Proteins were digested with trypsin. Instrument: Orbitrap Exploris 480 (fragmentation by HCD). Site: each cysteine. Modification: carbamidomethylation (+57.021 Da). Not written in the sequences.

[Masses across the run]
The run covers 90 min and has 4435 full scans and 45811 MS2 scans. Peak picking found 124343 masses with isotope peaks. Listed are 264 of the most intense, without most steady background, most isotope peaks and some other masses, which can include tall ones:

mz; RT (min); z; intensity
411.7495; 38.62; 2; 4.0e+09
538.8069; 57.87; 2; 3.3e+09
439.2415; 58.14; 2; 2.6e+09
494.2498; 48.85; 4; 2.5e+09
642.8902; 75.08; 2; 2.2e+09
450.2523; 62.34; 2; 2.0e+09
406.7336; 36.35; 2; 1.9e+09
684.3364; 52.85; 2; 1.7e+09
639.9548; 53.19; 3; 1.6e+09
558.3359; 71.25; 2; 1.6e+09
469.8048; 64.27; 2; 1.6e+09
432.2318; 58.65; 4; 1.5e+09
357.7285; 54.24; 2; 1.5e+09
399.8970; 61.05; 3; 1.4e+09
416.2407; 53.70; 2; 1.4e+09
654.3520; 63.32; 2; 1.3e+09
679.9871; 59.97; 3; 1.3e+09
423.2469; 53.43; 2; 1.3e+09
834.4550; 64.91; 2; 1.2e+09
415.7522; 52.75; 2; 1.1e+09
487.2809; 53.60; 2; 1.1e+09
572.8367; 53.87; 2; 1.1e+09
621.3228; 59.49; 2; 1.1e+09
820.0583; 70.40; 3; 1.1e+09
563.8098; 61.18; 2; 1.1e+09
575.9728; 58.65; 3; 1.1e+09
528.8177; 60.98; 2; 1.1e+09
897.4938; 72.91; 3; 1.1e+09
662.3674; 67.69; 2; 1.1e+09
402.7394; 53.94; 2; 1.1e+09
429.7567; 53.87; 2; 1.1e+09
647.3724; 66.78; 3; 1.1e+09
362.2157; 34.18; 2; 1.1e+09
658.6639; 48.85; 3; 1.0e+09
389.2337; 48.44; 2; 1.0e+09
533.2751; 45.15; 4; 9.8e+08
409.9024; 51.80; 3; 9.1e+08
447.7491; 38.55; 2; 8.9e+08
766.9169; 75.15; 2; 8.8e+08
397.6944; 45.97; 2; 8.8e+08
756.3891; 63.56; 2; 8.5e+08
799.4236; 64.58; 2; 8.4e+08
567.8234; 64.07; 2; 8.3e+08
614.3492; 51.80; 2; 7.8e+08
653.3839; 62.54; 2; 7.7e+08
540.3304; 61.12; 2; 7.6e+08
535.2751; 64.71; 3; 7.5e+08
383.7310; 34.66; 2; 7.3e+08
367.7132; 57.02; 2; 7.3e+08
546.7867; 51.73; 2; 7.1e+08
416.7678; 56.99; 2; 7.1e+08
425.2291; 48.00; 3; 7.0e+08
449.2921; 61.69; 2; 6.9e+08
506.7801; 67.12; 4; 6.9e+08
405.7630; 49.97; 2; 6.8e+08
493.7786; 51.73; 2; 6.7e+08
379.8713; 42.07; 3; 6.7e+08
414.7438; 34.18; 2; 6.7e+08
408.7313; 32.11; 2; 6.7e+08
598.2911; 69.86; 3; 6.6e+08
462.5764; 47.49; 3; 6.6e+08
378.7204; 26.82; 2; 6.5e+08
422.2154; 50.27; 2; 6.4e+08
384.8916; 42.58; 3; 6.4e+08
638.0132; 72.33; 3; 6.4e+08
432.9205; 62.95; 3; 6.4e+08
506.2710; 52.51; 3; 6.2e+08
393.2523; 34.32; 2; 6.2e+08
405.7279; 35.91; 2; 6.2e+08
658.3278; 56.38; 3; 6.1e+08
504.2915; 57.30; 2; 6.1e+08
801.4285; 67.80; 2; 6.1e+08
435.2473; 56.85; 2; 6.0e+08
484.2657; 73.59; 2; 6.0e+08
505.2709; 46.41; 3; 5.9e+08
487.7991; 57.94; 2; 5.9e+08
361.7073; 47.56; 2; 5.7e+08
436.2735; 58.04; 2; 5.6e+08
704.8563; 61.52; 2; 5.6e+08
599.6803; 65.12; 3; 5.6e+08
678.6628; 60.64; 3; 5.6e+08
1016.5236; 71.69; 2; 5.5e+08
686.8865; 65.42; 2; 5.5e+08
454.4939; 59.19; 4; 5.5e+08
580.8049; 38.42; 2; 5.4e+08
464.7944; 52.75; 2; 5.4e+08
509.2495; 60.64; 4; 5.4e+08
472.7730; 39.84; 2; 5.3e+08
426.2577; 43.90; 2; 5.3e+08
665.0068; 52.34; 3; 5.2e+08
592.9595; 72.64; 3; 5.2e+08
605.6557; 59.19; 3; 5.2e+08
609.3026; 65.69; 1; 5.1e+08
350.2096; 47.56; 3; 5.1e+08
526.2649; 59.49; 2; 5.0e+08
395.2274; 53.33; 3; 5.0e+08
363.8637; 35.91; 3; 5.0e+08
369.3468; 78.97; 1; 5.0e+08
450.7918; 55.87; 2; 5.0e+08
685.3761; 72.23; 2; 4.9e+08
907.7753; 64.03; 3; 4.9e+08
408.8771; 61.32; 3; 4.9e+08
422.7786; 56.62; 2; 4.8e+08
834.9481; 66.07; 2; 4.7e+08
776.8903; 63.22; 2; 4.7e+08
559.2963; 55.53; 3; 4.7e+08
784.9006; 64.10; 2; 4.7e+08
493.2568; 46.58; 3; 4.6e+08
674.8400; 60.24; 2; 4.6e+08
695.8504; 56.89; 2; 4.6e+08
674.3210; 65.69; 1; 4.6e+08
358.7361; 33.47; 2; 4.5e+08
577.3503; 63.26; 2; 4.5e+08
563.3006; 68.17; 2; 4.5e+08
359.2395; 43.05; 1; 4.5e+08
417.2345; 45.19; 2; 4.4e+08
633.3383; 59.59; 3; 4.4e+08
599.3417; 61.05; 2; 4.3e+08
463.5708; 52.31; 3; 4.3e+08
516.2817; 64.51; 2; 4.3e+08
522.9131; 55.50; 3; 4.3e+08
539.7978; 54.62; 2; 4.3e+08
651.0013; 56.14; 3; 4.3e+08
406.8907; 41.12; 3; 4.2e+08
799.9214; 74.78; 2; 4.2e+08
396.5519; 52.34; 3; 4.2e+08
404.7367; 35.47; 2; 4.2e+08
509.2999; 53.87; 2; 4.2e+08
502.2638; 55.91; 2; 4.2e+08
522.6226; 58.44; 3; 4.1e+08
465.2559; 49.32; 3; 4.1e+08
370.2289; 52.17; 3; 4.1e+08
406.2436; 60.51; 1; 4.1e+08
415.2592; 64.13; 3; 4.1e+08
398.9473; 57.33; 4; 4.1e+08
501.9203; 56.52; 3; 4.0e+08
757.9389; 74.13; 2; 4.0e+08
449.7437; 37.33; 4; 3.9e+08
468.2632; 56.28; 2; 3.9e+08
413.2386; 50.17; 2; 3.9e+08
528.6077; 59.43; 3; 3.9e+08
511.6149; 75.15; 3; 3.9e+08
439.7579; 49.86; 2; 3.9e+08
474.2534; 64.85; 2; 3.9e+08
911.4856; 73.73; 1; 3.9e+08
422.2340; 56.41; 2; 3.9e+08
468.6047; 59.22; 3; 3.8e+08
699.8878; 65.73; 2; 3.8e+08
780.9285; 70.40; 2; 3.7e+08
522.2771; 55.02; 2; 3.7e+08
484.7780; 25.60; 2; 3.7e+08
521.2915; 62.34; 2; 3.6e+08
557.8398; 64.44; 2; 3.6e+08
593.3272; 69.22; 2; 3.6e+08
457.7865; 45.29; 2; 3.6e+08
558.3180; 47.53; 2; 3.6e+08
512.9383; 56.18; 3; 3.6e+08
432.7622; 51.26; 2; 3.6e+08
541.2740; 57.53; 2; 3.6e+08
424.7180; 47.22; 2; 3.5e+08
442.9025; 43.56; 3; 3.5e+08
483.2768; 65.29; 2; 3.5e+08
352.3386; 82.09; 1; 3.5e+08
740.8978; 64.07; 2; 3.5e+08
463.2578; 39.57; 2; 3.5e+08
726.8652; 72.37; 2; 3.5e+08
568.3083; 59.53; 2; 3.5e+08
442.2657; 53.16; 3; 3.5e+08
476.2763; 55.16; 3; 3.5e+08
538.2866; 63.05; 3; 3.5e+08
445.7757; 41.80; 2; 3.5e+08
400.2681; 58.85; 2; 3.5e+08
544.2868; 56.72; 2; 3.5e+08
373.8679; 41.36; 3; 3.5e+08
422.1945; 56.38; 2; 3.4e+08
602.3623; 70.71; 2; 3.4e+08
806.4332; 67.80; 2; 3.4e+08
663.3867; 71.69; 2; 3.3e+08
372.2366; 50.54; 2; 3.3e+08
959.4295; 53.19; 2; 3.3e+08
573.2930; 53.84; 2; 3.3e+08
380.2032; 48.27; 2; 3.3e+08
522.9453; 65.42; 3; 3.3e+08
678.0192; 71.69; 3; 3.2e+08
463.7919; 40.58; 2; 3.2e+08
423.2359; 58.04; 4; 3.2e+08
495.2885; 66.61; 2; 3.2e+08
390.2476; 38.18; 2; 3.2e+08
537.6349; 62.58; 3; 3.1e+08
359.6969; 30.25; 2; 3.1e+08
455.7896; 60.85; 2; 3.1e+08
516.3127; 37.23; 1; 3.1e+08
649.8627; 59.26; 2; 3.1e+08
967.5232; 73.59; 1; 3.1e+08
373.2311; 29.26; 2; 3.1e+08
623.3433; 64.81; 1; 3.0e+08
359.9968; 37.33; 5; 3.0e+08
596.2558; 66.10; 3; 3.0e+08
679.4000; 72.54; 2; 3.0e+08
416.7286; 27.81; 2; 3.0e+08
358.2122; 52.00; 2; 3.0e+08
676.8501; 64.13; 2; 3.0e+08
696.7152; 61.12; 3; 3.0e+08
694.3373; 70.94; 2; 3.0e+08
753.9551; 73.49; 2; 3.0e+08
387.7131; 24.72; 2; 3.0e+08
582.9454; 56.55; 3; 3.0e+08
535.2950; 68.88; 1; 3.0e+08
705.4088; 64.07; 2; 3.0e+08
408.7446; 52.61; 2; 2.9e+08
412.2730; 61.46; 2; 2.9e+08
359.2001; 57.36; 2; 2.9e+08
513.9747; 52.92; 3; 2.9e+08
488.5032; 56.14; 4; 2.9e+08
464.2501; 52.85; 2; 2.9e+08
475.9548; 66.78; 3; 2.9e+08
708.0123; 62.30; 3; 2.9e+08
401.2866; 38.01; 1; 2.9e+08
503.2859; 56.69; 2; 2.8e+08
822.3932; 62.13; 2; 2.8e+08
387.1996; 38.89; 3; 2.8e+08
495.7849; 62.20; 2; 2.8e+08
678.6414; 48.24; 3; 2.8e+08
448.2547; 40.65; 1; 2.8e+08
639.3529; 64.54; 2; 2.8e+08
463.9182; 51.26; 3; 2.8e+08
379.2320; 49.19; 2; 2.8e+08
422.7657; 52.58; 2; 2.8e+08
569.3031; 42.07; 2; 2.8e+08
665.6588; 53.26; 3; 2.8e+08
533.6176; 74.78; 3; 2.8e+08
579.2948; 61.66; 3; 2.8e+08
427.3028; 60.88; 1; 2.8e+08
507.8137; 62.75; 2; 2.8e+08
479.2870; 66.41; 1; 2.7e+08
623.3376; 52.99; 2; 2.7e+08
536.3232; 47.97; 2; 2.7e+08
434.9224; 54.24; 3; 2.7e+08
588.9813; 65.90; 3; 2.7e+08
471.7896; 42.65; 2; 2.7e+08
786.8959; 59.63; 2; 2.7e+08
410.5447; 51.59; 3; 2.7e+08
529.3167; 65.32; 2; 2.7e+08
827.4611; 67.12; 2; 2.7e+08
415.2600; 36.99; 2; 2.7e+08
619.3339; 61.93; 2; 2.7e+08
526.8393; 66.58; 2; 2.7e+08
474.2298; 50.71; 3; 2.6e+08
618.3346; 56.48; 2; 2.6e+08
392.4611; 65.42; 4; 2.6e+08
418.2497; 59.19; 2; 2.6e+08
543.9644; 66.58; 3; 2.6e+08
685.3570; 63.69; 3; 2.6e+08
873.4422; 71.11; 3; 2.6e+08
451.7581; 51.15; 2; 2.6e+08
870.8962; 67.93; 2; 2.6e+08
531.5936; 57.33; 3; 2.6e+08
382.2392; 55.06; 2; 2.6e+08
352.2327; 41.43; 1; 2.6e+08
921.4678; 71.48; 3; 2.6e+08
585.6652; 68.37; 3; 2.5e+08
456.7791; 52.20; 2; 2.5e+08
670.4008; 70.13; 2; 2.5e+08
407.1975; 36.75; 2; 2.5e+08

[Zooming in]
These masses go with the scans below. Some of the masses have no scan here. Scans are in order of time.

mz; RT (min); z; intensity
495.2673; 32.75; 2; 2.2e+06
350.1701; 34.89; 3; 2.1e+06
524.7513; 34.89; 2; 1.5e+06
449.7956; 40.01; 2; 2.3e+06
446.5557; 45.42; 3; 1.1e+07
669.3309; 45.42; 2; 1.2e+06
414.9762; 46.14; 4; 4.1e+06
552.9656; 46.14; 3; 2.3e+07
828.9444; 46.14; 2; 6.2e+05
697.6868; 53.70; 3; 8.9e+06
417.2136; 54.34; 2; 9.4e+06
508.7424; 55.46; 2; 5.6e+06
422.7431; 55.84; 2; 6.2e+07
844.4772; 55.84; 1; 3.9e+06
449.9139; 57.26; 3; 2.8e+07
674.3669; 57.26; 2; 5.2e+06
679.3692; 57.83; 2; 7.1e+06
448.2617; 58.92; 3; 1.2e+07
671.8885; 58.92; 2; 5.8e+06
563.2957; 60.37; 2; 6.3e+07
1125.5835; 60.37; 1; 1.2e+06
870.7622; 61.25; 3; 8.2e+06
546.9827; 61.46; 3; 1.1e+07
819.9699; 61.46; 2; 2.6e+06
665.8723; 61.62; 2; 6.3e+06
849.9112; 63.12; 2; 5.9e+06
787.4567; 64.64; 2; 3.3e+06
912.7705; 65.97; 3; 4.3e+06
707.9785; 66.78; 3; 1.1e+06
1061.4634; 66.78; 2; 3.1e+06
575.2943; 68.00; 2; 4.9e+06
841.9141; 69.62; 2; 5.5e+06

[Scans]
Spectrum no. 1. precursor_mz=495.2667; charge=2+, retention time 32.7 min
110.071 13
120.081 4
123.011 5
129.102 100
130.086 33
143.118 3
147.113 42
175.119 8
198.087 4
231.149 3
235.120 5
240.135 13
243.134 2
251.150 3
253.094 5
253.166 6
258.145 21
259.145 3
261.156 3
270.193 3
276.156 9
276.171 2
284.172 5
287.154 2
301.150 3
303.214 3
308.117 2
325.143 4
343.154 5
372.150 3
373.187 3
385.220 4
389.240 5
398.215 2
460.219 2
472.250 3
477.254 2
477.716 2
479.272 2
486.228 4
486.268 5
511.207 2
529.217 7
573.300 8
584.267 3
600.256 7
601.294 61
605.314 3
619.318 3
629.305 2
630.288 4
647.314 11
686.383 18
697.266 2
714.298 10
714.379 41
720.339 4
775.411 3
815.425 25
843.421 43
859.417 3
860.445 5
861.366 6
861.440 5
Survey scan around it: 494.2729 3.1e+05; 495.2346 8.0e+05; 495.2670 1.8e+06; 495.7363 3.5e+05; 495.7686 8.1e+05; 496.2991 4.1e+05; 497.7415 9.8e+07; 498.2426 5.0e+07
Best match: IRDSELEK, 99%
Peak assignments:
- y1-H2O, 129.102
- b5, 601.294
- b7, 843.421
- y1, 147.113
- b6, 714.379
- y1-NH3, 130.086
- a7, 815.425
- y2-H2O, 258.145
- a6, 686.383
- y2, 276.156
- a5, 573.300
- b2-NH3, 253.166
- y3, 389.240
- b3, 385.220
- y6, 720.339
- b5-NH3, 584.267
- b4, 472.250
- y5, 605.314
- b5++, 301.150
- b2, 270.193
- y7-NH3, 859.417
- EL internal, 243.134

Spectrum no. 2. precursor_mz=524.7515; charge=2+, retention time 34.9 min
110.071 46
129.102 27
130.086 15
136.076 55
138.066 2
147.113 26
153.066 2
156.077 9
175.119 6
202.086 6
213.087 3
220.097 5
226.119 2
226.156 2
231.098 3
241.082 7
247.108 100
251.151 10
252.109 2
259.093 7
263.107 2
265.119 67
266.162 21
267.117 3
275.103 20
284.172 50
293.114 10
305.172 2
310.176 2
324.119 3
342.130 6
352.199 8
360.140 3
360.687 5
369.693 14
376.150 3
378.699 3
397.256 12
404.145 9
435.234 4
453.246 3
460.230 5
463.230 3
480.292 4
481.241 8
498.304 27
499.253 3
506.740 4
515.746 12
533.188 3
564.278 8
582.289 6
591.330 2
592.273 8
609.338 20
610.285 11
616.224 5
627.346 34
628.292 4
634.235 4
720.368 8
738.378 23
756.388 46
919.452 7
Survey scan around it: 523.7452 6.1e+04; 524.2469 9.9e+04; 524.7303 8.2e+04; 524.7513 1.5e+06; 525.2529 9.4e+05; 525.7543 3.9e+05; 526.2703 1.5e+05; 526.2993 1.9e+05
Best match: EYEETLHK, 90%; alternatively EYEETIHK, 10%
These differ only by I and L, which have the same mass.
Peak assignments under the best match:
- a2, 265.119
- Y immonium, 136.076
- y2, 284.172
- H immonium, 110.071
- y6, 756.388
- y5, 627.346
- y1-H2O, 129.102
- y4, 498.304
- y1, 147.113
- y6-H2O, 738.378
- y2-H2O, 266.162
- b2-H2O, 275.103
- y5-H2O, 609.338
- y1-NH3, 130.086
- y6-H2O++, 369.693
- y3, 397.256
- p-H2O++, 515.746
- b2, 293.114
- LH internal, 251.151
- b3-H2O, 404.145
- TLH internal, 352.199
- ETLH internal, 481.241
- EE-H2O internal, 241.082
- EE internal, 259.093
- y7, 919.452
- EET-H2O internal, 342.130
- y7++, 460.230
- y4-H2O, 480.292
- b5-H2O, 634.235
- EET internal, 360.140
- ET internal, 231.098
- ET-H2O internal, 213.087
- y6++, 378.699
- b4-H2O, 533.188
- y5-H2O++, 305.172

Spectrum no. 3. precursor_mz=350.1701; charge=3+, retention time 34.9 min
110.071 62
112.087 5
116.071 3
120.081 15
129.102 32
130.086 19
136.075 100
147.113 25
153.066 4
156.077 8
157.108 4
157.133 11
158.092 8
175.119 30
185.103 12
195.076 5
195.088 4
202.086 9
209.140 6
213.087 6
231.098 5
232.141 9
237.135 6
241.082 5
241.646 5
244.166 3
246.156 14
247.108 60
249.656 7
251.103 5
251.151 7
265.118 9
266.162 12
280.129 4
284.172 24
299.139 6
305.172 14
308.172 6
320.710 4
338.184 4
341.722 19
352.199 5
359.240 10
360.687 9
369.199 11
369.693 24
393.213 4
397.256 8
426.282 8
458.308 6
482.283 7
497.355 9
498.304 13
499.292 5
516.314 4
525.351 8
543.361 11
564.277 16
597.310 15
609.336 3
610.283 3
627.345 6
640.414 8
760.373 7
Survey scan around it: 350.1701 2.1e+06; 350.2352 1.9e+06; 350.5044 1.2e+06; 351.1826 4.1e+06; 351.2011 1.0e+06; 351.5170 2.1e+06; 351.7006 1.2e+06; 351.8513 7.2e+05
The same neutral mass as scan 2, in a different charge state and at about the same time. The peaks in common include that scan's y1, y2, y3, y4 and y5.
Best match: EYEETLHK, 90%; alternatively EYEETIHK, 10%
These differ only by I and L, which have the same mass.
Peak assignments under the best match:
- Y immonium, 136.075
- H immonium, 110.071
- y1-H2O, 129.102
- y1, 147.113
- y6-H2O++, 369.693
- y2, 284.172
- y1-NH3, 130.086
- y5-H2O++, 305.172
- y4, 498.304
- y2-H2O, 266.162
- a2, 265.118
- y3, 397.256
- y4++, 249.656
- y5, 627.345
- TLH internal, 352.199
- y5-H2O, 609.336

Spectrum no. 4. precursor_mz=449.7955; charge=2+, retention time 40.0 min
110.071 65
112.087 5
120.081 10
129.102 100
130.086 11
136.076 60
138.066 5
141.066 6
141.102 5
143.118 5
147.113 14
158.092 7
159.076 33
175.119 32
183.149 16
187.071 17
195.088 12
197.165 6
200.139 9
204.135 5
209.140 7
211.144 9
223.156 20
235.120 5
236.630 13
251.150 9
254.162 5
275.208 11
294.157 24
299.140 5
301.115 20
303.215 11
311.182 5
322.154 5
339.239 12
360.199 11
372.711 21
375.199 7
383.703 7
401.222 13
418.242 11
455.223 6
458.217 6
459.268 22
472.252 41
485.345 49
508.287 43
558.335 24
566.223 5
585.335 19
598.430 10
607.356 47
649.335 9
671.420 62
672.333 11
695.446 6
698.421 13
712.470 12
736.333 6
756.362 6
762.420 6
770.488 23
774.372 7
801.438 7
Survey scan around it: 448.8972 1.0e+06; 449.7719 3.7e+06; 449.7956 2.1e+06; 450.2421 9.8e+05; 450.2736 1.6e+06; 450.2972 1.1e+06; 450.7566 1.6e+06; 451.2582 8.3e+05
Best match: KVLVVGAGR, 99%
Peak assignments:
- y7, 671.420
- y1, 175.119
- y6, 558.335
- y8, 770.488
- y5, 459.268
- y4, 360.199
- b2-NH3, 211.144
- y1-NH3, 158.092
- R-NH3 immonium, 112.087
Probably mixed in: DANIPLKK/2 at m/z 449.77, with y1 147.113, b2 187.071, y2 275.208, b3 301.115, y4 485.345, y5 598.430, y6 712.470

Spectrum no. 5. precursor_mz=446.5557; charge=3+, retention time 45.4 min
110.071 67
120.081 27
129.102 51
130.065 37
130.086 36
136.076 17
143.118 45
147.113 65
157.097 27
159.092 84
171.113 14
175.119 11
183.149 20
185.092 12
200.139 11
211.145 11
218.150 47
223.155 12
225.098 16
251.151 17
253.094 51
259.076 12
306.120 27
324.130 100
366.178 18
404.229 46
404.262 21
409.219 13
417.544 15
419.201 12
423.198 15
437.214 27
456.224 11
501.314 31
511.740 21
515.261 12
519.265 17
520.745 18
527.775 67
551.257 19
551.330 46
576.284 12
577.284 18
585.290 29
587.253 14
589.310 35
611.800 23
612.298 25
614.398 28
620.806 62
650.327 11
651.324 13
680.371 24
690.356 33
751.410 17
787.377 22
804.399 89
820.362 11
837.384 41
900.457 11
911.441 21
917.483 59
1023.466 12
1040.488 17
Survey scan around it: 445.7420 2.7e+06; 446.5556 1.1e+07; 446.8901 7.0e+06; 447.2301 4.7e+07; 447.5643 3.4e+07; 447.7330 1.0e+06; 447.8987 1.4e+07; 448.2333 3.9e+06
Best match: SPIECAEFTRK, 99%
Peak assignments:
- y1, 147.113
- y1-H2O, 129.102
- y4, 551.330
- y1-NH3, 130.086
- F immonium, 120.081
- a2, 157.097
- y5, 680.371
- y7, 911.441
- y8-H2O++, 511.740
- y3, 404.262
- y9++, 577.284
- y8++, 520.745
- y6, 751.410
- y8, 1040.488
- y10+++, 417.544
- b5, 587.253
- b2, 185.092
- y8-NH3, 1023.466
- y7++, 456.224
Probably mixed in: VADHLNTGQWAK/3 at m/z 447.23, with b2 171.113, y2 218.150, y3 404.229, b4 423.198, y5 589.310, b6 650.327, y6 690.356, y7 804.399, y8 917.483

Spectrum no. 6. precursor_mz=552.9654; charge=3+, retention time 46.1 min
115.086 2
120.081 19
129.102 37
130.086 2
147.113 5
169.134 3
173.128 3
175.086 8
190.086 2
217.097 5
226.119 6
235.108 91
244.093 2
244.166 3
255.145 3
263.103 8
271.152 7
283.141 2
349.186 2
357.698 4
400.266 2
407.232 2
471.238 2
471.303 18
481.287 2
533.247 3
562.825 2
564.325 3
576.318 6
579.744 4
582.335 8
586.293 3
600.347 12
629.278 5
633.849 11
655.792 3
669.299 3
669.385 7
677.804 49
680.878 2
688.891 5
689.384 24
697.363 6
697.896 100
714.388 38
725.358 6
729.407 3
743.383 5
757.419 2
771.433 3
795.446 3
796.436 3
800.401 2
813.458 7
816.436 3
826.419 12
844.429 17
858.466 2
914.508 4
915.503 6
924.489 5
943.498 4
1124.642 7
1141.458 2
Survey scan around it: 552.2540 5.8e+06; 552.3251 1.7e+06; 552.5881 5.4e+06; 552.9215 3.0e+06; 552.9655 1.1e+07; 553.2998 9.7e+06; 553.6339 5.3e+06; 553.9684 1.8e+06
Best match: DFGGRPLTVNEARPK, 99%
Peak assignments:
- y13++, 697.896
- a2, 235.108
- y6, 714.388
- y1-H2O, 129.102
- y13-NH3++, 689.384
- F immonium, 120.081
- y4, 471.303
- b8, 844.429
- b8-H2O, 826.419
- y5, 600.347
- b2, 263.103
- y5-H2O, 582.335
- GGR internal, 271.152
- y7, 813.458
- y12++, 669.385
- y10, 1124.642
- a9, 915.503
- y6-NH3, 697.363
- y1, 147.113
- b7, 743.383
- y13-H2O++, 688.891
- b9, 943.498
- y6++, 357.698
- y8, 914.508
- y2, 244.166
- b5, 533.247
- y7-H2O, 795.446
- y14++, 771.433
- a8, 816.436
- y7-NH3, 796.436
- y3, 400.266
- y1-NH3, 130.086
- y10++, 562.825
- y6-NH3++, 349.186
- y7++, 407.232
- NE internal, 244.093

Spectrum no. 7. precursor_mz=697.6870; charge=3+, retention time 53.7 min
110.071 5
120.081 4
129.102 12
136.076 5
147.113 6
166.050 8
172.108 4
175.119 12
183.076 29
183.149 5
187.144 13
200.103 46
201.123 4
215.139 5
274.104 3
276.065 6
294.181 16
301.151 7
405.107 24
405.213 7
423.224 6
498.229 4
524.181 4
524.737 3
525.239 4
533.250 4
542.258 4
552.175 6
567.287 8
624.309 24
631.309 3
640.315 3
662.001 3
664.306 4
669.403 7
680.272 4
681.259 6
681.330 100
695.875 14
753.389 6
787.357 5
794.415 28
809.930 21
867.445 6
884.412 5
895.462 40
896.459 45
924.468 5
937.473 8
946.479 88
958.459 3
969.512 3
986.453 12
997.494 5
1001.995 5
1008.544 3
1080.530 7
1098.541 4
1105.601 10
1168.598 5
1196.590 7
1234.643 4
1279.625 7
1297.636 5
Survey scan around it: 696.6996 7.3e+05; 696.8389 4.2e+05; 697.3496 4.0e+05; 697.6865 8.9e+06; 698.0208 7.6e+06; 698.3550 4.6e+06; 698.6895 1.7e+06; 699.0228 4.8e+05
Best match: AQTGDLDREPITIGGGTYAR, 99%
Peak assignments:
- y7, 681.330
- y18++, 946.479
- b2, 200.103
- y9 M+1, 896.459
- y9, 895.462
- b2-NH3, 183.076
- y8, 794.415
- y6, 624.309
- y15++, 809.930
- y13++, 695.875
- IT-CO internal, 187.144
- b9, 986.453
- y1, 175.119
- y11, 1105.601
- y18-H2O++, 937.473
- y5, 567.287
- b12-H2O, 1279.625
- b3, 301.151
- b11, 1196.590
- y16++, 867.445
- y14++, 753.389
- Y immonium, 136.076
- y19-NH3++, 1001.995
- IT internal, 215.139
- a11, 1168.598
- b12, 1297.636
- b10-H2O++, 533.250
- y12, 1234.643
- y7-NH3, 664.306
- DREP internal, 498.229
- b10++, 542.258
- a2, 172.108
- b12-H2O++, 640.315
- a9, 958.459
- y10, 1008.544
- TGD internal, 274.104

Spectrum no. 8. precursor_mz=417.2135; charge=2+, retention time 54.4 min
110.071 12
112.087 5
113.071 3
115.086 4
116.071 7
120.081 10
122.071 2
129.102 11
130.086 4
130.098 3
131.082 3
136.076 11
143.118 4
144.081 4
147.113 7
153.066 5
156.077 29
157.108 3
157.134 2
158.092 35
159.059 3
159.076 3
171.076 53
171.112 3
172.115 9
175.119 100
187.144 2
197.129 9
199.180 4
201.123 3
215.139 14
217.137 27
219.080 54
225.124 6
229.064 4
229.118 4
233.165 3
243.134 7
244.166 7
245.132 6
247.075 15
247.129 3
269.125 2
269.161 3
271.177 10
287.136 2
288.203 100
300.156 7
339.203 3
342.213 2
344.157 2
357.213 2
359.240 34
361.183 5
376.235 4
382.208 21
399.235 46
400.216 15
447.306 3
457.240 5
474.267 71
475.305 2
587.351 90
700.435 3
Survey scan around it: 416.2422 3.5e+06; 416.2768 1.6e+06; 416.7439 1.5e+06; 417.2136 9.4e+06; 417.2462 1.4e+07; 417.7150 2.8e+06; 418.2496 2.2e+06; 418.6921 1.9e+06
Best match: DMIDAIR, 90%
Peak assignments:
- y1, 175.119
- y2, 288.203
- y5, 587.351
- y4, 474.267
- a2, 219.080
- y1-NH3, 158.092
- y3, 359.240
- MI-CO internal, 217.137
- b2, 247.075
- y2-NH3, 271.177
- IDA internal, 300.156
- MI internal, 245.132
- R-NH3 immonium, 112.087
- y4-NH3, 457.240
- ID internal, 229.118
- b2-H2O, 229.064
- ID-CO internal, 201.123
- y1-H2O, 157.108
- y3-NH3, 342.213

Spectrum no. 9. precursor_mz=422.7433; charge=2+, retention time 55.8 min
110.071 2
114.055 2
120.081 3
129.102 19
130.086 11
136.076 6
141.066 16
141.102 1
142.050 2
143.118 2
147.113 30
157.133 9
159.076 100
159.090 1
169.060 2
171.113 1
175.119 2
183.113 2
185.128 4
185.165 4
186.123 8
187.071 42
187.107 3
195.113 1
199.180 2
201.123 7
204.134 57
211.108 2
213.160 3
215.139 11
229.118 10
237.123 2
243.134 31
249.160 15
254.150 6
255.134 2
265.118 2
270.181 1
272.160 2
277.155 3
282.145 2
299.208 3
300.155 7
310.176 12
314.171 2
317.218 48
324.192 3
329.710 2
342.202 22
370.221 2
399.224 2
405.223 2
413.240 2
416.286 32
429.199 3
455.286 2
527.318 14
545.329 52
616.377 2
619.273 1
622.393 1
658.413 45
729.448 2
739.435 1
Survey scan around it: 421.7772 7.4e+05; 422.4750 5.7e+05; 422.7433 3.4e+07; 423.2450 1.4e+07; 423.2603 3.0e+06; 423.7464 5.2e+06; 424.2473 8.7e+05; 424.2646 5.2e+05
Best match: DALEVLGK, 99%
Peak assignments:
- a2, 159.076
- y2, 204.134
- y5, 545.329
- y3, 317.218
- y6, 658.413
- b2, 187.071
- y4, 416.286
- LE internal, 243.134
- y1, 147.113
- LEV internal, 342.202
- y1-H2O, 129.102
- y5-H2O, 527.318
- LE-CO internal, 215.139
- y1-NH3, 130.086
- EV internal, 229.118
- AL-CO internal, 157.133
- y2-H2O, 186.123
- b3, 300.155
- EV-CO internal, 201.123
- VL-CO internal, 185.165
- AL internal, 185.128
- LEV-H2O internal, 324.192
- b4, 429.199
- y2-NH3, 187.107
- y3-H2O, 299.208
- VL internal, 213.160
- y6++, 329.710
- b2-H2O, 169.060
- EVLG internal, 399.224
- ALEV internal, 413.240
- y7, 729.448
- ALE internal, 314.171
- LEVL internal, 455.286
- EV-H2O internal, 211.108
- b3-H2O, 282.145
- LG-CO internal, 143.118
- a3, 272.160
- VLG internal, 270.181
- LG internal, 171.113

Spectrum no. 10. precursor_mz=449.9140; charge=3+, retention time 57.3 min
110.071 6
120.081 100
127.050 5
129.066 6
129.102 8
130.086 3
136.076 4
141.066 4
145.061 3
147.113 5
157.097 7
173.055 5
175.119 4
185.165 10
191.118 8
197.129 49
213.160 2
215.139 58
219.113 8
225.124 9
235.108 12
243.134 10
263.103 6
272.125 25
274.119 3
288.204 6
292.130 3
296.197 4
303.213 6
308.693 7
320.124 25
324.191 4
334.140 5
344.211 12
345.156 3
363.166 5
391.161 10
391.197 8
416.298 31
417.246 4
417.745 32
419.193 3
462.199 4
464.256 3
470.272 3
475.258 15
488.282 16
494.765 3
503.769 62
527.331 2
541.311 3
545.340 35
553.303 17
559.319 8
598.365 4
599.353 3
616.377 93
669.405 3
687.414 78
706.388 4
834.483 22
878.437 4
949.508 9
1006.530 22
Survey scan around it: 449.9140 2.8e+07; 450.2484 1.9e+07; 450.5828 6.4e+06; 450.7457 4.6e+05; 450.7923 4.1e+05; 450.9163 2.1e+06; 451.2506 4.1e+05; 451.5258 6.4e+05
Best match: ELVGDFAAEIRK, 99%
Peak assignments:
- F immonium, 120.081
- y5, 616.377
- y6, 687.414
- y9++, 503.769
- a2, 215.139
- y4, 545.340
- y7++, 417.745
- y3, 416.298
- VGD internal, 272.125
- GDF internal, 320.124
- y9, 1006.530
- y7, 834.483
- y10++, 553.303
- y8++, 475.258
- y6++, 344.211
- DF-CO internal, 235.108
- b2, 243.134
- LV-CO internal, 185.165
- GDFA internal, 391.161
- y8, 949.508
- b2-H2O, 225.124
- FA internal, 219.113
- FA-CO internal, 191.118
- y1-H2O, 129.102
- VG internal, 157.097
- y5++, 308.693
- y2, 303.213
- DF internal, 263.103
- y1, 147.113
- GD internal, 173.055
- DFA internal, 334.140
- b3-H2O, 324.191
- y5-H2O, 598.365
- AEIR internal, 470.272
- GD-CO internal, 145.061
- VGDF internal, 419.193
- y5-NH3, 599.353
- y1-NH3, 130.086
- y6-H2O, 669.405
- y9-H2O++, 494.765
- y4-H2O, 527.331
- LV internal, 213.160

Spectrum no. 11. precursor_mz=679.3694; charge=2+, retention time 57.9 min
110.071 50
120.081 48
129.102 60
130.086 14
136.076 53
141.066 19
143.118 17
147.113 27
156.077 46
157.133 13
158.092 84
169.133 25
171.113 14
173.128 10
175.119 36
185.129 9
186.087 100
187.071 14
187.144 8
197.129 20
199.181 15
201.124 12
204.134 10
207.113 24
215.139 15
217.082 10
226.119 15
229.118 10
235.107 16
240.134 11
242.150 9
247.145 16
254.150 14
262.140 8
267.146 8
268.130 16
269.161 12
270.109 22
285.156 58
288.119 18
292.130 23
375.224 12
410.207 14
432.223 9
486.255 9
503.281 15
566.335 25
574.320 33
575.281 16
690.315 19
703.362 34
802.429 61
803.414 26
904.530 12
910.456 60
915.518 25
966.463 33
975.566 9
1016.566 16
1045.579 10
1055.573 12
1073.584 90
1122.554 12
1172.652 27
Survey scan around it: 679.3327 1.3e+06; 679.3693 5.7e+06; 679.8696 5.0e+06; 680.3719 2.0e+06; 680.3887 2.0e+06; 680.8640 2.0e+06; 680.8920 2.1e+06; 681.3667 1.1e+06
Best match: NAVGTIVEAQLDK, 99%
Peak assignments:
- b2, 186.087
- y10, 1073.584
- a2, 158.092
- y7, 802.429
- y1-H2O, 129.102
- b3, 285.156
- y6, 703.362
- y5, 574.320
- y1, 147.113
- y11, 1172.652
- y8, 915.518
- TI-H2O internal, 197.129
- AV-CO internal, 143.118
- y9, 1016.566
- b3-NH3, 268.130
- TI internal, 215.139
- y4, 503.281
- y1-NH3, 130.086
- AV internal, 171.113
- y10-H2O, 1055.573
- VE-CO internal, 201.124
- y3, 375.224
- VE internal, 229.118
- QL internal, 242.150
- y4-NH3, 486.255
- b3-H2O, 267.146
- TI-CO internal, 187.144
- y2, 262.140

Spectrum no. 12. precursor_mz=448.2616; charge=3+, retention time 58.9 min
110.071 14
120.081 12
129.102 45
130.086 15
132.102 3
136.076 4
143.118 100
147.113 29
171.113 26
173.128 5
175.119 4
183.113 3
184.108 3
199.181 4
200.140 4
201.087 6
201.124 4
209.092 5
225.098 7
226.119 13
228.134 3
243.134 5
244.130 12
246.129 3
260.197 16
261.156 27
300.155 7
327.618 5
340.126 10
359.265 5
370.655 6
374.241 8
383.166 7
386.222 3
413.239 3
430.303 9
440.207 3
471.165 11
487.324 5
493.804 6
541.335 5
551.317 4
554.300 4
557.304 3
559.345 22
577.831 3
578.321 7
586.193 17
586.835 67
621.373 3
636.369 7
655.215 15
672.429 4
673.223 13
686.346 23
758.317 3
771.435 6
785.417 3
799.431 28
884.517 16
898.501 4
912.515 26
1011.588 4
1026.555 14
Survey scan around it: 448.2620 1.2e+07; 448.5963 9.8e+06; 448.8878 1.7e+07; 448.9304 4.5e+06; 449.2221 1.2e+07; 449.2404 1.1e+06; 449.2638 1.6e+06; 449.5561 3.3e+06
Best match: AVADRLTELLNK, 99%
Peak assignments:
- a2, 143.118
- y10++, 586.835
- y1-H2O, 129.102
- y1, 147.113
- y2, 261.156
- b2, 171.113
- y1-NH3, 130.086
- y2-NH3, 244.130
- y3, 374.241
- y11++, 636.369
- y10-NH3++, 578.321
- y8++, 493.804
- y4, 487.324
- EL internal, 243.134
- y9++, 551.317
- LN-CO internal, 200.140
- LN internal, 228.134
- y10-H2O++, 577.831
Probably mixed in: HSDMDSLEAVLK/3 at m/z 448.89, with b2 225.098, y2 260.197, b3 340.126, y3 359.265, y4 430.303, b4 471.165, y5 559.345, b5 586.193, y6 672.429, b6 673.223

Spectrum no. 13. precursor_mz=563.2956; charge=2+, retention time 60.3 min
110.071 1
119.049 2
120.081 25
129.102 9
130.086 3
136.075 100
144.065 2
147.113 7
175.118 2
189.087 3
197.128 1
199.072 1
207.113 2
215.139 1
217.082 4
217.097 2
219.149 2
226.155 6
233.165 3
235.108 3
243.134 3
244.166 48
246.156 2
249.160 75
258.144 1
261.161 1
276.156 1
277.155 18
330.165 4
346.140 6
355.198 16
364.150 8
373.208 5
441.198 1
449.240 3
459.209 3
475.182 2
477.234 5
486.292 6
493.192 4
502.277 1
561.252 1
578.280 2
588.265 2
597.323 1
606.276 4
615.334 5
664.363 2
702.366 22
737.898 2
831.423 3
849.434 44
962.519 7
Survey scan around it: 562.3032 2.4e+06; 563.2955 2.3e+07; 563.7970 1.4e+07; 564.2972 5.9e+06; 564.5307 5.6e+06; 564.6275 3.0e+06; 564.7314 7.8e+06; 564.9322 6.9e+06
Best match: YLFSEIEPK, 99%
Peak assignments:
- Y immonium, 136.075
- a2, 249.160
- y2, 244.166
- y7, 849.434
- F immonium, 120.081
- y6, 702.366
- b2, 277.155
- y3-H2O, 355.198
- y1-H2O, 129.102
- FSE internal, 364.150
- y1, 147.113
- y8, 962.519
- FSE-H2O internal, 346.140
- y2-H2O, 226.155
- y4, 486.292
- y5, 615.334
- LFSE internal, 477.234
- y3, 373.208
- SE internal, 217.082
- SEI internal, 330.165
- EI internal, 243.134
- LF-CO internal, 233.165
- SEIE internal, 459.209
- FS internal, 235.108
- y7-H2O, 831.423
- y1-NH3, 130.086
- SE-CO internal, 189.087
- FS-CO internal, 207.113
- FS-H2O internal, 217.097
- EI-CO internal, 215.139
- LF internal, 261.161
- SE-H2O internal, 199.072
- y5-H2O, 597.323

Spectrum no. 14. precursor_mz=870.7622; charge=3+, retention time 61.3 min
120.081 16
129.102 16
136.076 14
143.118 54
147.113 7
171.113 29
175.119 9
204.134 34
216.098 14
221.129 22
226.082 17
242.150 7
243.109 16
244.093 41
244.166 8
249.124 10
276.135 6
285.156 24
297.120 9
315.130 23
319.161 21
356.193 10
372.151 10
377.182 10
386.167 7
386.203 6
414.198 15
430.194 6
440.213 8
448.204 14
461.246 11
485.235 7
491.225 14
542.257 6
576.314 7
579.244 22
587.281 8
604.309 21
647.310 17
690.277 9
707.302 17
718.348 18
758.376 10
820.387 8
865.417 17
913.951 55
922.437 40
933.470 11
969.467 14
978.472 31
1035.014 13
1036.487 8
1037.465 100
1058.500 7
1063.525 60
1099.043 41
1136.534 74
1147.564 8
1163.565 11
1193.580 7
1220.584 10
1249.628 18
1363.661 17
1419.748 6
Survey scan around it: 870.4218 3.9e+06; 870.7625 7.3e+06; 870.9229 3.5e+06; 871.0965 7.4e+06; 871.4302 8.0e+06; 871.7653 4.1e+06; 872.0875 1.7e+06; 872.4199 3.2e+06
Best match: AVNEAGIEPVDRPDVDLIQMEDGK, 99%
Peak assignments:
- y19++, 1063.525
- y16++, 913.951
- a2, 143.118
- NE internal, 244.093
- y20++, 1099.043
- y2, 204.134
- y17++, 978.472
- b2, 171.113
- b3, 285.156
- NEA internal, 315.130
- y5, 579.244
- y3, 319.161
- NE-H2O internal, 226.082
- y15++, 865.417
- y6, 707.302
- y1-H2O, 129.102
- b4, 414.198
- NE-CO internal, 216.098
- y17-H2O++, 969.467
- y4, 448.204
- y18++, 1035.014
- y8, 933.470
- y21++, 1163.565
- y22++, 1220.584
- y13++, 758.376
- NEAG internal, 372.151
- NEA-H2O internal, 297.120
- y6-NH3, 690.277
- y10, 1147.564
- y7, 820.387
- y1, 147.113
- b5, 485.235
- IQ internal, 242.150
- a4, 386.203
- y4-H2O, 430.194
- b6, 542.257
Probably mixed in: TFQNLVNGFAGESQAR/2 at m/z 869.93, with y1 175.119, b2 249.124, b3 377.182, y4 461.246, b4 491.225, b5 604.309, y6 647.310, y7 718.348, y9 922.437, y10 1036.487

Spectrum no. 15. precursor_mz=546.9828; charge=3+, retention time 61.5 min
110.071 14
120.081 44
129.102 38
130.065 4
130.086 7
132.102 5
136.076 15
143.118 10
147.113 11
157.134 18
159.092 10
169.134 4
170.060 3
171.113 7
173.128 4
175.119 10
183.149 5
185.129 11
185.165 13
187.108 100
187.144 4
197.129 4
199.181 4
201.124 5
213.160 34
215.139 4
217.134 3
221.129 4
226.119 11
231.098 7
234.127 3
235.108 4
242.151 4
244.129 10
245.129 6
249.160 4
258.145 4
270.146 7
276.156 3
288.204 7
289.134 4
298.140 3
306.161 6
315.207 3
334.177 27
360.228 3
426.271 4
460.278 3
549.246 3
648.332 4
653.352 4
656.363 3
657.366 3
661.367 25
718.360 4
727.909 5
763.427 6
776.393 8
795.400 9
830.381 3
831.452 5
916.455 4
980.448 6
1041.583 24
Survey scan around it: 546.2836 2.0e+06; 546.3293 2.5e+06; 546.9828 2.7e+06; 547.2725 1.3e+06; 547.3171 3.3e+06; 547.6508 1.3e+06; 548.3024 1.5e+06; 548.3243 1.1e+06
Best match: IAGIDKPILEEALEK, 99%
Peak assignments:
- y1-H2O, 129.102
- y9, 1041.583
- a2, 157.134
- y1, 147.113
- b2, 185.129
- y1-NH3, 130.086
- y14++, 763.427
- y13++, 727.909
- y7, 831.452
- y6, 718.360
- y2-H2O, 258.145
- b3, 242.151
- y4, 460.278
- y2, 276.156

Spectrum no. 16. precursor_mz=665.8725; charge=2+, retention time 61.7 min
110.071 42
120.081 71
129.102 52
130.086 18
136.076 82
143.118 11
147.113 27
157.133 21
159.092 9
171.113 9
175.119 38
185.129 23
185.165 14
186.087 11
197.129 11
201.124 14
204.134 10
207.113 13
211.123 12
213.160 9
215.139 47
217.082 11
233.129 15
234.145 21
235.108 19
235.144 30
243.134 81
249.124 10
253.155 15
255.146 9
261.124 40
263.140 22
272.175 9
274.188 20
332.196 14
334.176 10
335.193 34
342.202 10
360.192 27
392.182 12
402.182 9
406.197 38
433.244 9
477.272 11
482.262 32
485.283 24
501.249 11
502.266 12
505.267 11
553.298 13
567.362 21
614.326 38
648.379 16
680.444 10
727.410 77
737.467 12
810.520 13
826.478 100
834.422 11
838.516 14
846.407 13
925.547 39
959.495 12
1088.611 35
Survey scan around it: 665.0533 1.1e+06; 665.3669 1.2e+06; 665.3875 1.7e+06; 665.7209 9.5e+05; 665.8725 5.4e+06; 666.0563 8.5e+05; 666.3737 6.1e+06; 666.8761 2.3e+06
Best match: LEYVVIEVNPR, 99%
Peak assignments:
- y7, 826.478
- Y immonium, 136.076
- b2, 243.134
- y6, 727.410
- a2, 215.139
- y8, 925.547
- y5, 614.326
- y1, 175.119
- b3, 406.197
- y9, 1088.611
- YV-CO internal, 235.144
- y4, 485.283
- YV internal, 263.140
- VI-CO internal, 185.165
- EYV internal, 392.182
- b4, 505.267
- a4, 477.272
- VIE internal, 342.202
- VI internal, 213.160
- y2-NH3, 255.146
- y2, 272.175

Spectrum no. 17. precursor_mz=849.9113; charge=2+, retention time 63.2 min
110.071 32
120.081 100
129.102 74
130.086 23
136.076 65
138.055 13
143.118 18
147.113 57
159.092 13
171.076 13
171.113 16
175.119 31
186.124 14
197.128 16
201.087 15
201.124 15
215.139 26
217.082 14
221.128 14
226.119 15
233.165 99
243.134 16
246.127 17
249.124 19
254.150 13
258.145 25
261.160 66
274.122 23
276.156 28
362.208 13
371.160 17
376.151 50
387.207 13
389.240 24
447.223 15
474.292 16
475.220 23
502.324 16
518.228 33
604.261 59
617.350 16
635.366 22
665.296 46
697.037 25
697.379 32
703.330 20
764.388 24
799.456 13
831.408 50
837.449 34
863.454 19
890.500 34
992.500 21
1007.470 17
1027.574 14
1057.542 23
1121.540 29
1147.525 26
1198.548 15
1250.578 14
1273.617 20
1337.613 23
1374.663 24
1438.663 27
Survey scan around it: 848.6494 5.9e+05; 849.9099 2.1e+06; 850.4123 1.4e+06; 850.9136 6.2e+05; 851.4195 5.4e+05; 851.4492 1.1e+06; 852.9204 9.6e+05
Best match: IFTSEEEVM[Oxidation]DIIEK, 99%
Peak assignments:
- F immonium, 120.081
- a2, 233.165
- y1-H2O, 129.102
- b2, 261.160
- y1, 147.113
- EVM[Oxidation] internal, 376.151
- y9, 1121.540
- y2, 276.156
- y12, 1438.663
- y2-H2O, 258.145
- y12-CH4SO, 1374.663
- y6, 764.388
- y3, 389.240
- y1-NH3, 130.086
- VM[Oxidation]DI internal, 475.220
- y9-CH4SO, 1057.542
- y11, 1337.613
- y8, 992.500
- y11-CH4SO, 1273.617
- y7, 863.454
- y5, 617.350
- y4, 502.324
- y10, 1250.578
- y7-CH4SO, 799.456
- b3, 362.208

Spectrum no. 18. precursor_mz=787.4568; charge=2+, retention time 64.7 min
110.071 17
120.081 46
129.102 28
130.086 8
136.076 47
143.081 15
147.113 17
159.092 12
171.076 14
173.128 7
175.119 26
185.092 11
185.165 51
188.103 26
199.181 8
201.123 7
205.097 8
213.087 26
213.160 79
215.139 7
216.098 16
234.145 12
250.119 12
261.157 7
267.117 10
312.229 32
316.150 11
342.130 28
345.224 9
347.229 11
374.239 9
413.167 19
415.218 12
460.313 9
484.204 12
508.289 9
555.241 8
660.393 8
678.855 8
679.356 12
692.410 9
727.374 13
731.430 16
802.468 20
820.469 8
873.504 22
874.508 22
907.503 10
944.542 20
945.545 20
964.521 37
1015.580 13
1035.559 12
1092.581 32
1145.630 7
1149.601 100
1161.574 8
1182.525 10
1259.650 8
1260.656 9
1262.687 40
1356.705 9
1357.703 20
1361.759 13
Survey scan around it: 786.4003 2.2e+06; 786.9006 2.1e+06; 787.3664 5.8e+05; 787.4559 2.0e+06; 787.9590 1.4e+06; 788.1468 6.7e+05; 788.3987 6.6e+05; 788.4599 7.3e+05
Best match: LVVLGGAGSQALYGIR, 99%
Peak assignments:
- y12, 1149.601
- b2, 213.160
- a2, 185.165
- Y immonium, 136.076
- y13, 1262.687
- y9, 964.521
- y11, 1092.581
- b3, 312.229
- y1, 175.119
- SQ-CO internal, 188.103
- SQ internal, 216.098
- y14, 1361.759
- y10, 1035.559
- y8, 907.503
- y3, 345.224
- y4, 508.289
- y6, 692.410
- y7, 820.469

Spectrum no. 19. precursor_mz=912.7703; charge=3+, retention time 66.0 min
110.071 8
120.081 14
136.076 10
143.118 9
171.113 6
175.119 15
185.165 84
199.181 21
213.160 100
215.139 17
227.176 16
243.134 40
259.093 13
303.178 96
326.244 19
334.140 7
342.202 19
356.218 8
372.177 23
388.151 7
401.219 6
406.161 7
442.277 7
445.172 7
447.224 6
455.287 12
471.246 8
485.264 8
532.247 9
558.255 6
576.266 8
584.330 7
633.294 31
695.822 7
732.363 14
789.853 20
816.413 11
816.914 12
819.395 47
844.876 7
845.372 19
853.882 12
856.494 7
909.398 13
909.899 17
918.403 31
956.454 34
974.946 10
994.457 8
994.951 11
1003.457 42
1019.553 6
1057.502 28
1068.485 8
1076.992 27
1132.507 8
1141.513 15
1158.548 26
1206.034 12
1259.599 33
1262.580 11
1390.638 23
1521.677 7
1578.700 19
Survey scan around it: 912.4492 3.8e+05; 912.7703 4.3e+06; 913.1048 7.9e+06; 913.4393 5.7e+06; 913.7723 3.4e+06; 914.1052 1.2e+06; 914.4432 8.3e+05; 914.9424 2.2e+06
Best match: VLLEEFGIEQGMMTTTHSVTNDQR, 99%
Peak assignments:
- b2, 213.160
- y2, 303.178
- a2, 185.165
- y7, 819.395
- y18++, 1003.457
- LE internal, 243.134
- y8, 956.454
- y11, 1259.599
- y16++, 918.403
- y5, 633.294
- y9, 1057.502
- y19++, 1076.992
- y10, 1158.548
- LEE internal, 372.177
- y12, 1390.638
- LL-CO internal, 199.181
- y14++, 789.853
- b3, 326.244
- y15-NH3++, 845.372
- y14, 1578.700
- LE-CO internal, 215.139
- y16-NH3++, 909.899
- LL internal, 227.176
- y1, 175.119
- y20++, 1141.513
- y6, 732.363
- F immonium, 120.081
- y16-H2O++, 909.398
- EE internal, 259.093
- y15++, 853.882
- y21++, 1206.034
- b4, 455.287
- y18-NH3++, 994.951
- y22++, 1262.580
- y17++, 974.946
- y4, 532.247
- GI-CO internal, 143.118
- LLE internal, 356.218
- LLEE internal, 485.264
- b18-NH3++, 994.457
- H immonium, 110.071
- y20-H2O++, 1132.507
- y19-NH3++, 1068.485
- y13, 1521.677
- EEF internal, 406.161
- b5, 584.330
- y12++, 695.822
- y15-H2O++, 844.876
- EFG internal, 334.140
- EEF-H2O internal, 388.151
- EFGI internal, 447.224
- GI internal, 171.113

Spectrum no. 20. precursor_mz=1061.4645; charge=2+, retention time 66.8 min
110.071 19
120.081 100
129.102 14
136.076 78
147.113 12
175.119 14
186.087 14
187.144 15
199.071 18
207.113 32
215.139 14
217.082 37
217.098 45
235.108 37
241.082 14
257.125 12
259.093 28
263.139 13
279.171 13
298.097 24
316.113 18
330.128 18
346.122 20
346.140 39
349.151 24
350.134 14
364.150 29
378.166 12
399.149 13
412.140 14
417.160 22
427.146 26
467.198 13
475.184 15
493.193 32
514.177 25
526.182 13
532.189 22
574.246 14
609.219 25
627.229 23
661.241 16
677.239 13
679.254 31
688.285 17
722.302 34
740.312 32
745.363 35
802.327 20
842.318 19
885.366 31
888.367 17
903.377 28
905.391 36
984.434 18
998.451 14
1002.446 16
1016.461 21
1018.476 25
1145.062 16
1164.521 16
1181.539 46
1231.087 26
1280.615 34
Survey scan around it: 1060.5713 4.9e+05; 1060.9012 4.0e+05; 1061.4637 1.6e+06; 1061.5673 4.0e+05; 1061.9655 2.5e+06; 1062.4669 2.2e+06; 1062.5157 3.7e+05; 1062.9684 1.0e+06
Best match: FSEEADYVYICHNNTIF, 99%
Peak assignments:
- F immonium, 120.081
- Y immonium, 136.076
- y9, 1181.539
- b2-H2O, 217.098
- b3-H2O, 346.140
- b2, 235.108
- SE internal, 217.082
- y7, 905.391
- y6, 745.363
- y10, 1280.615
- b4, 493.193
- a2, 207.113
- b6, 679.254
- b3, 364.150
- EE internal, 259.093
- y8, 1018.476
- CH internal, 298.097
- SEEA internal, 417.160
- SEE internal, 346.122
- H immonium, 110.071
- b7, 842.318
- EAD internal, 316.113
- EEA internal, 330.128
- SE-H2O internal, 199.071
- y7-NH3, 888.367
- b6-H2O, 661.241
- y9-NH3, 1164.521
- b4-H2O, 475.184
- TI-CO internal, 187.144
- CHN internal, 412.140
- YICH internal, 574.246
- ADY internal, 350.134
- TI internal, 215.139
- EE-H2O internal, 241.082
- CHNN internal, 526.182
- YV internal, 263.139
- HNNT internal, 467.198
- y2, 279.171
- DYV internal, 378.166

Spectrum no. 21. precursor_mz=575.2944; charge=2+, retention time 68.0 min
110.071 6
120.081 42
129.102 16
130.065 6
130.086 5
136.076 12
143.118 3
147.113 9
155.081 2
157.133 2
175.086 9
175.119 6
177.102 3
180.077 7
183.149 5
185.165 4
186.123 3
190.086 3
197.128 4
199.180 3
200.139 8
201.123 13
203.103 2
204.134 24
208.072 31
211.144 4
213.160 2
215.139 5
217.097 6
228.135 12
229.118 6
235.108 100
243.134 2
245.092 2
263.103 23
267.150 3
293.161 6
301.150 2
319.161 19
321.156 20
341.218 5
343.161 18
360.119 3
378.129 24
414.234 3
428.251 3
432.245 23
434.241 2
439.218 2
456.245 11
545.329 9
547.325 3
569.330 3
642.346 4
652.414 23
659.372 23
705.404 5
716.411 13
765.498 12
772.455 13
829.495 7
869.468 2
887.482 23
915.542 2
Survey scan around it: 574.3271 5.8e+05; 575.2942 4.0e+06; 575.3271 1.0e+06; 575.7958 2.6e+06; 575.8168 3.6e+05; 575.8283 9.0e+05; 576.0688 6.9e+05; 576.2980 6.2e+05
Best match: DFDINILDGK, 99%
Peak assignments:
- a2, 235.108
- F immonium, 120.081
- b3, 378.129
- y2, 204.134
- y8, 887.482
- b2, 263.103
- y6, 659.372
- y4, 432.245
- y3, 319.161
- DIN internal, 343.161
- y1-H2O, 129.102
- DI-CO internal, 201.123
- y7, 772.455
- IN internal, 228.135
- DINI internal, 456.245
- y5, 545.329
- y1, 147.113
- IN-CO internal, 200.139
- DI internal, 229.118
- y1-NH3, 130.086
- INI internal, 341.218
- y6-NH3, 642.346
- y2-H2O, 186.123
- y4-H2O, 414.234
- b3-H2O, 360.119
- b2-H2O, 245.092
- y8-H2O, 869.468
- y3-H2O, 301.150

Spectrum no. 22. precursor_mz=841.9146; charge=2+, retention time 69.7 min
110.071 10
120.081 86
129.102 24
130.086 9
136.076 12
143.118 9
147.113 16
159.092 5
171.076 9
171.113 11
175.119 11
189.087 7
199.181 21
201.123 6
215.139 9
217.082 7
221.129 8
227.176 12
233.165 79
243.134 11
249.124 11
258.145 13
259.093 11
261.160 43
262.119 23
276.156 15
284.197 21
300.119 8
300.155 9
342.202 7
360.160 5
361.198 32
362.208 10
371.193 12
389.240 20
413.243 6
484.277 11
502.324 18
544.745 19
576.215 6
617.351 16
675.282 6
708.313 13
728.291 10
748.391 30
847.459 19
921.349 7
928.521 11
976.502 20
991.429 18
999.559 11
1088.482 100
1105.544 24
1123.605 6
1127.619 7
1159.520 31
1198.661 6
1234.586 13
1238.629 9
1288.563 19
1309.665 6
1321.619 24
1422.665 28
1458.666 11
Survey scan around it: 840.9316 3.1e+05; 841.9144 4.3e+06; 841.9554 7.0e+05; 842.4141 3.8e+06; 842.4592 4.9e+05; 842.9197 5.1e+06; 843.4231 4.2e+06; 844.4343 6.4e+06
Compared with scan 17, this peptide measures about 15.99 Da lighter. Shared peaks include scan 17's b2, b3, y1, y2, y3, y4 and y5. Moved by the same mass: that scan's y6 to 748.391, y7 to 847.459, y8 to 976.502, y9 to 1105.544, y10 to 1234.586.
Best match: IFTSEEEVMDIIEK, 99%
Peak assignments:
- F immonium, 120.081
- a2, 233.165
- b2, 261.160
- y6, 748.391
- y12, 1422.665
- y9, 1105.544
- y1-H2O, 129.102
- y11, 1321.619
- II-CO internal, 199.181
- y3, 389.240
- y8, 976.502
- y7, 847.459
- y4, 502.324
- y1, 147.113
- y5, 617.351
- y2, 276.156
- y10, 1234.586
- y2-H2O, 258.145
- II internal, 227.176
- FT internal, 249.124
- IE internal, 243.134
- EE internal, 259.093
- b3, 362.208
- TS-H2O internal, 171.076
- y1-NH3, 130.086
- IE-CO internal, 215.139
- FT-CO internal, 221.129
- SE internal, 217.082
- TS internal, 189.087
- DII internal, 342.202
- EVM internal, 360.160

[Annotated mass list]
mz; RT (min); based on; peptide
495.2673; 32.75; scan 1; IRDSELEK
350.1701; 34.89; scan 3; EYEETLHK
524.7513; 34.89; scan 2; EYEETLHK
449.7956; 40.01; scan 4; KVLVVGAGR
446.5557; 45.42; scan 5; SPIECAEFTRK
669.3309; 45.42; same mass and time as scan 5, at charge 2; SPIECAEFTRK
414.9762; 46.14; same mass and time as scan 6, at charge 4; DFGGRPLTVNEARPK
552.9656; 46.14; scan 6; DFGGRPLTVNEARPK
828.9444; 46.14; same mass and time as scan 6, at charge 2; DFGGRPLTVNEARPK
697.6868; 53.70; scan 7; AQTGDLDREPITIGGGTYAR
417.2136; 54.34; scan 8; DMIDAIR
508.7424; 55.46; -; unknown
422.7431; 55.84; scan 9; DALEVLGK
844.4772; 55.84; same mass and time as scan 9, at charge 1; DALEVLGK
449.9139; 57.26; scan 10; ELVGDFAAEIRK
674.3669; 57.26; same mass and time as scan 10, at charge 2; ELVGDFAAEIRK
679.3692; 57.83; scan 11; NAVGTIVEAQLDK
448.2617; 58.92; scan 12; AVADRLTELLNK
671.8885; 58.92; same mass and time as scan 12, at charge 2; AVADRLTELLNK
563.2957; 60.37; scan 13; YLFSEIEPK
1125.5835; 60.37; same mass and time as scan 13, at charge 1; YLFSEIEPK
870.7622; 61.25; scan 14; AVNEAGIEPVDRPDVDLIQMEDGK
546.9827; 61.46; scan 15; IAGIDKPILEEALEK
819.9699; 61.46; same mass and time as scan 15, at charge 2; IAGIDKPILEEALEK
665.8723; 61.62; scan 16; LEYVVIEVNPR
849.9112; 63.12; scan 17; IFTSEEEVM[Oxidation]DIIEK
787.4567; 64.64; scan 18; LVVLGGAGSQALYGIR
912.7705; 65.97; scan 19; VLLEEFGIEQGMMTTTHSVTNDQR
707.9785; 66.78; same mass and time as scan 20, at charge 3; FSEEADYVYICHNNTIF
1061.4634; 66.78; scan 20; FSEEADYVYICHNNTIF
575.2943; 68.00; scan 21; DFDINILDGK
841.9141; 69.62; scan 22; IFTSEEEVMDIIEK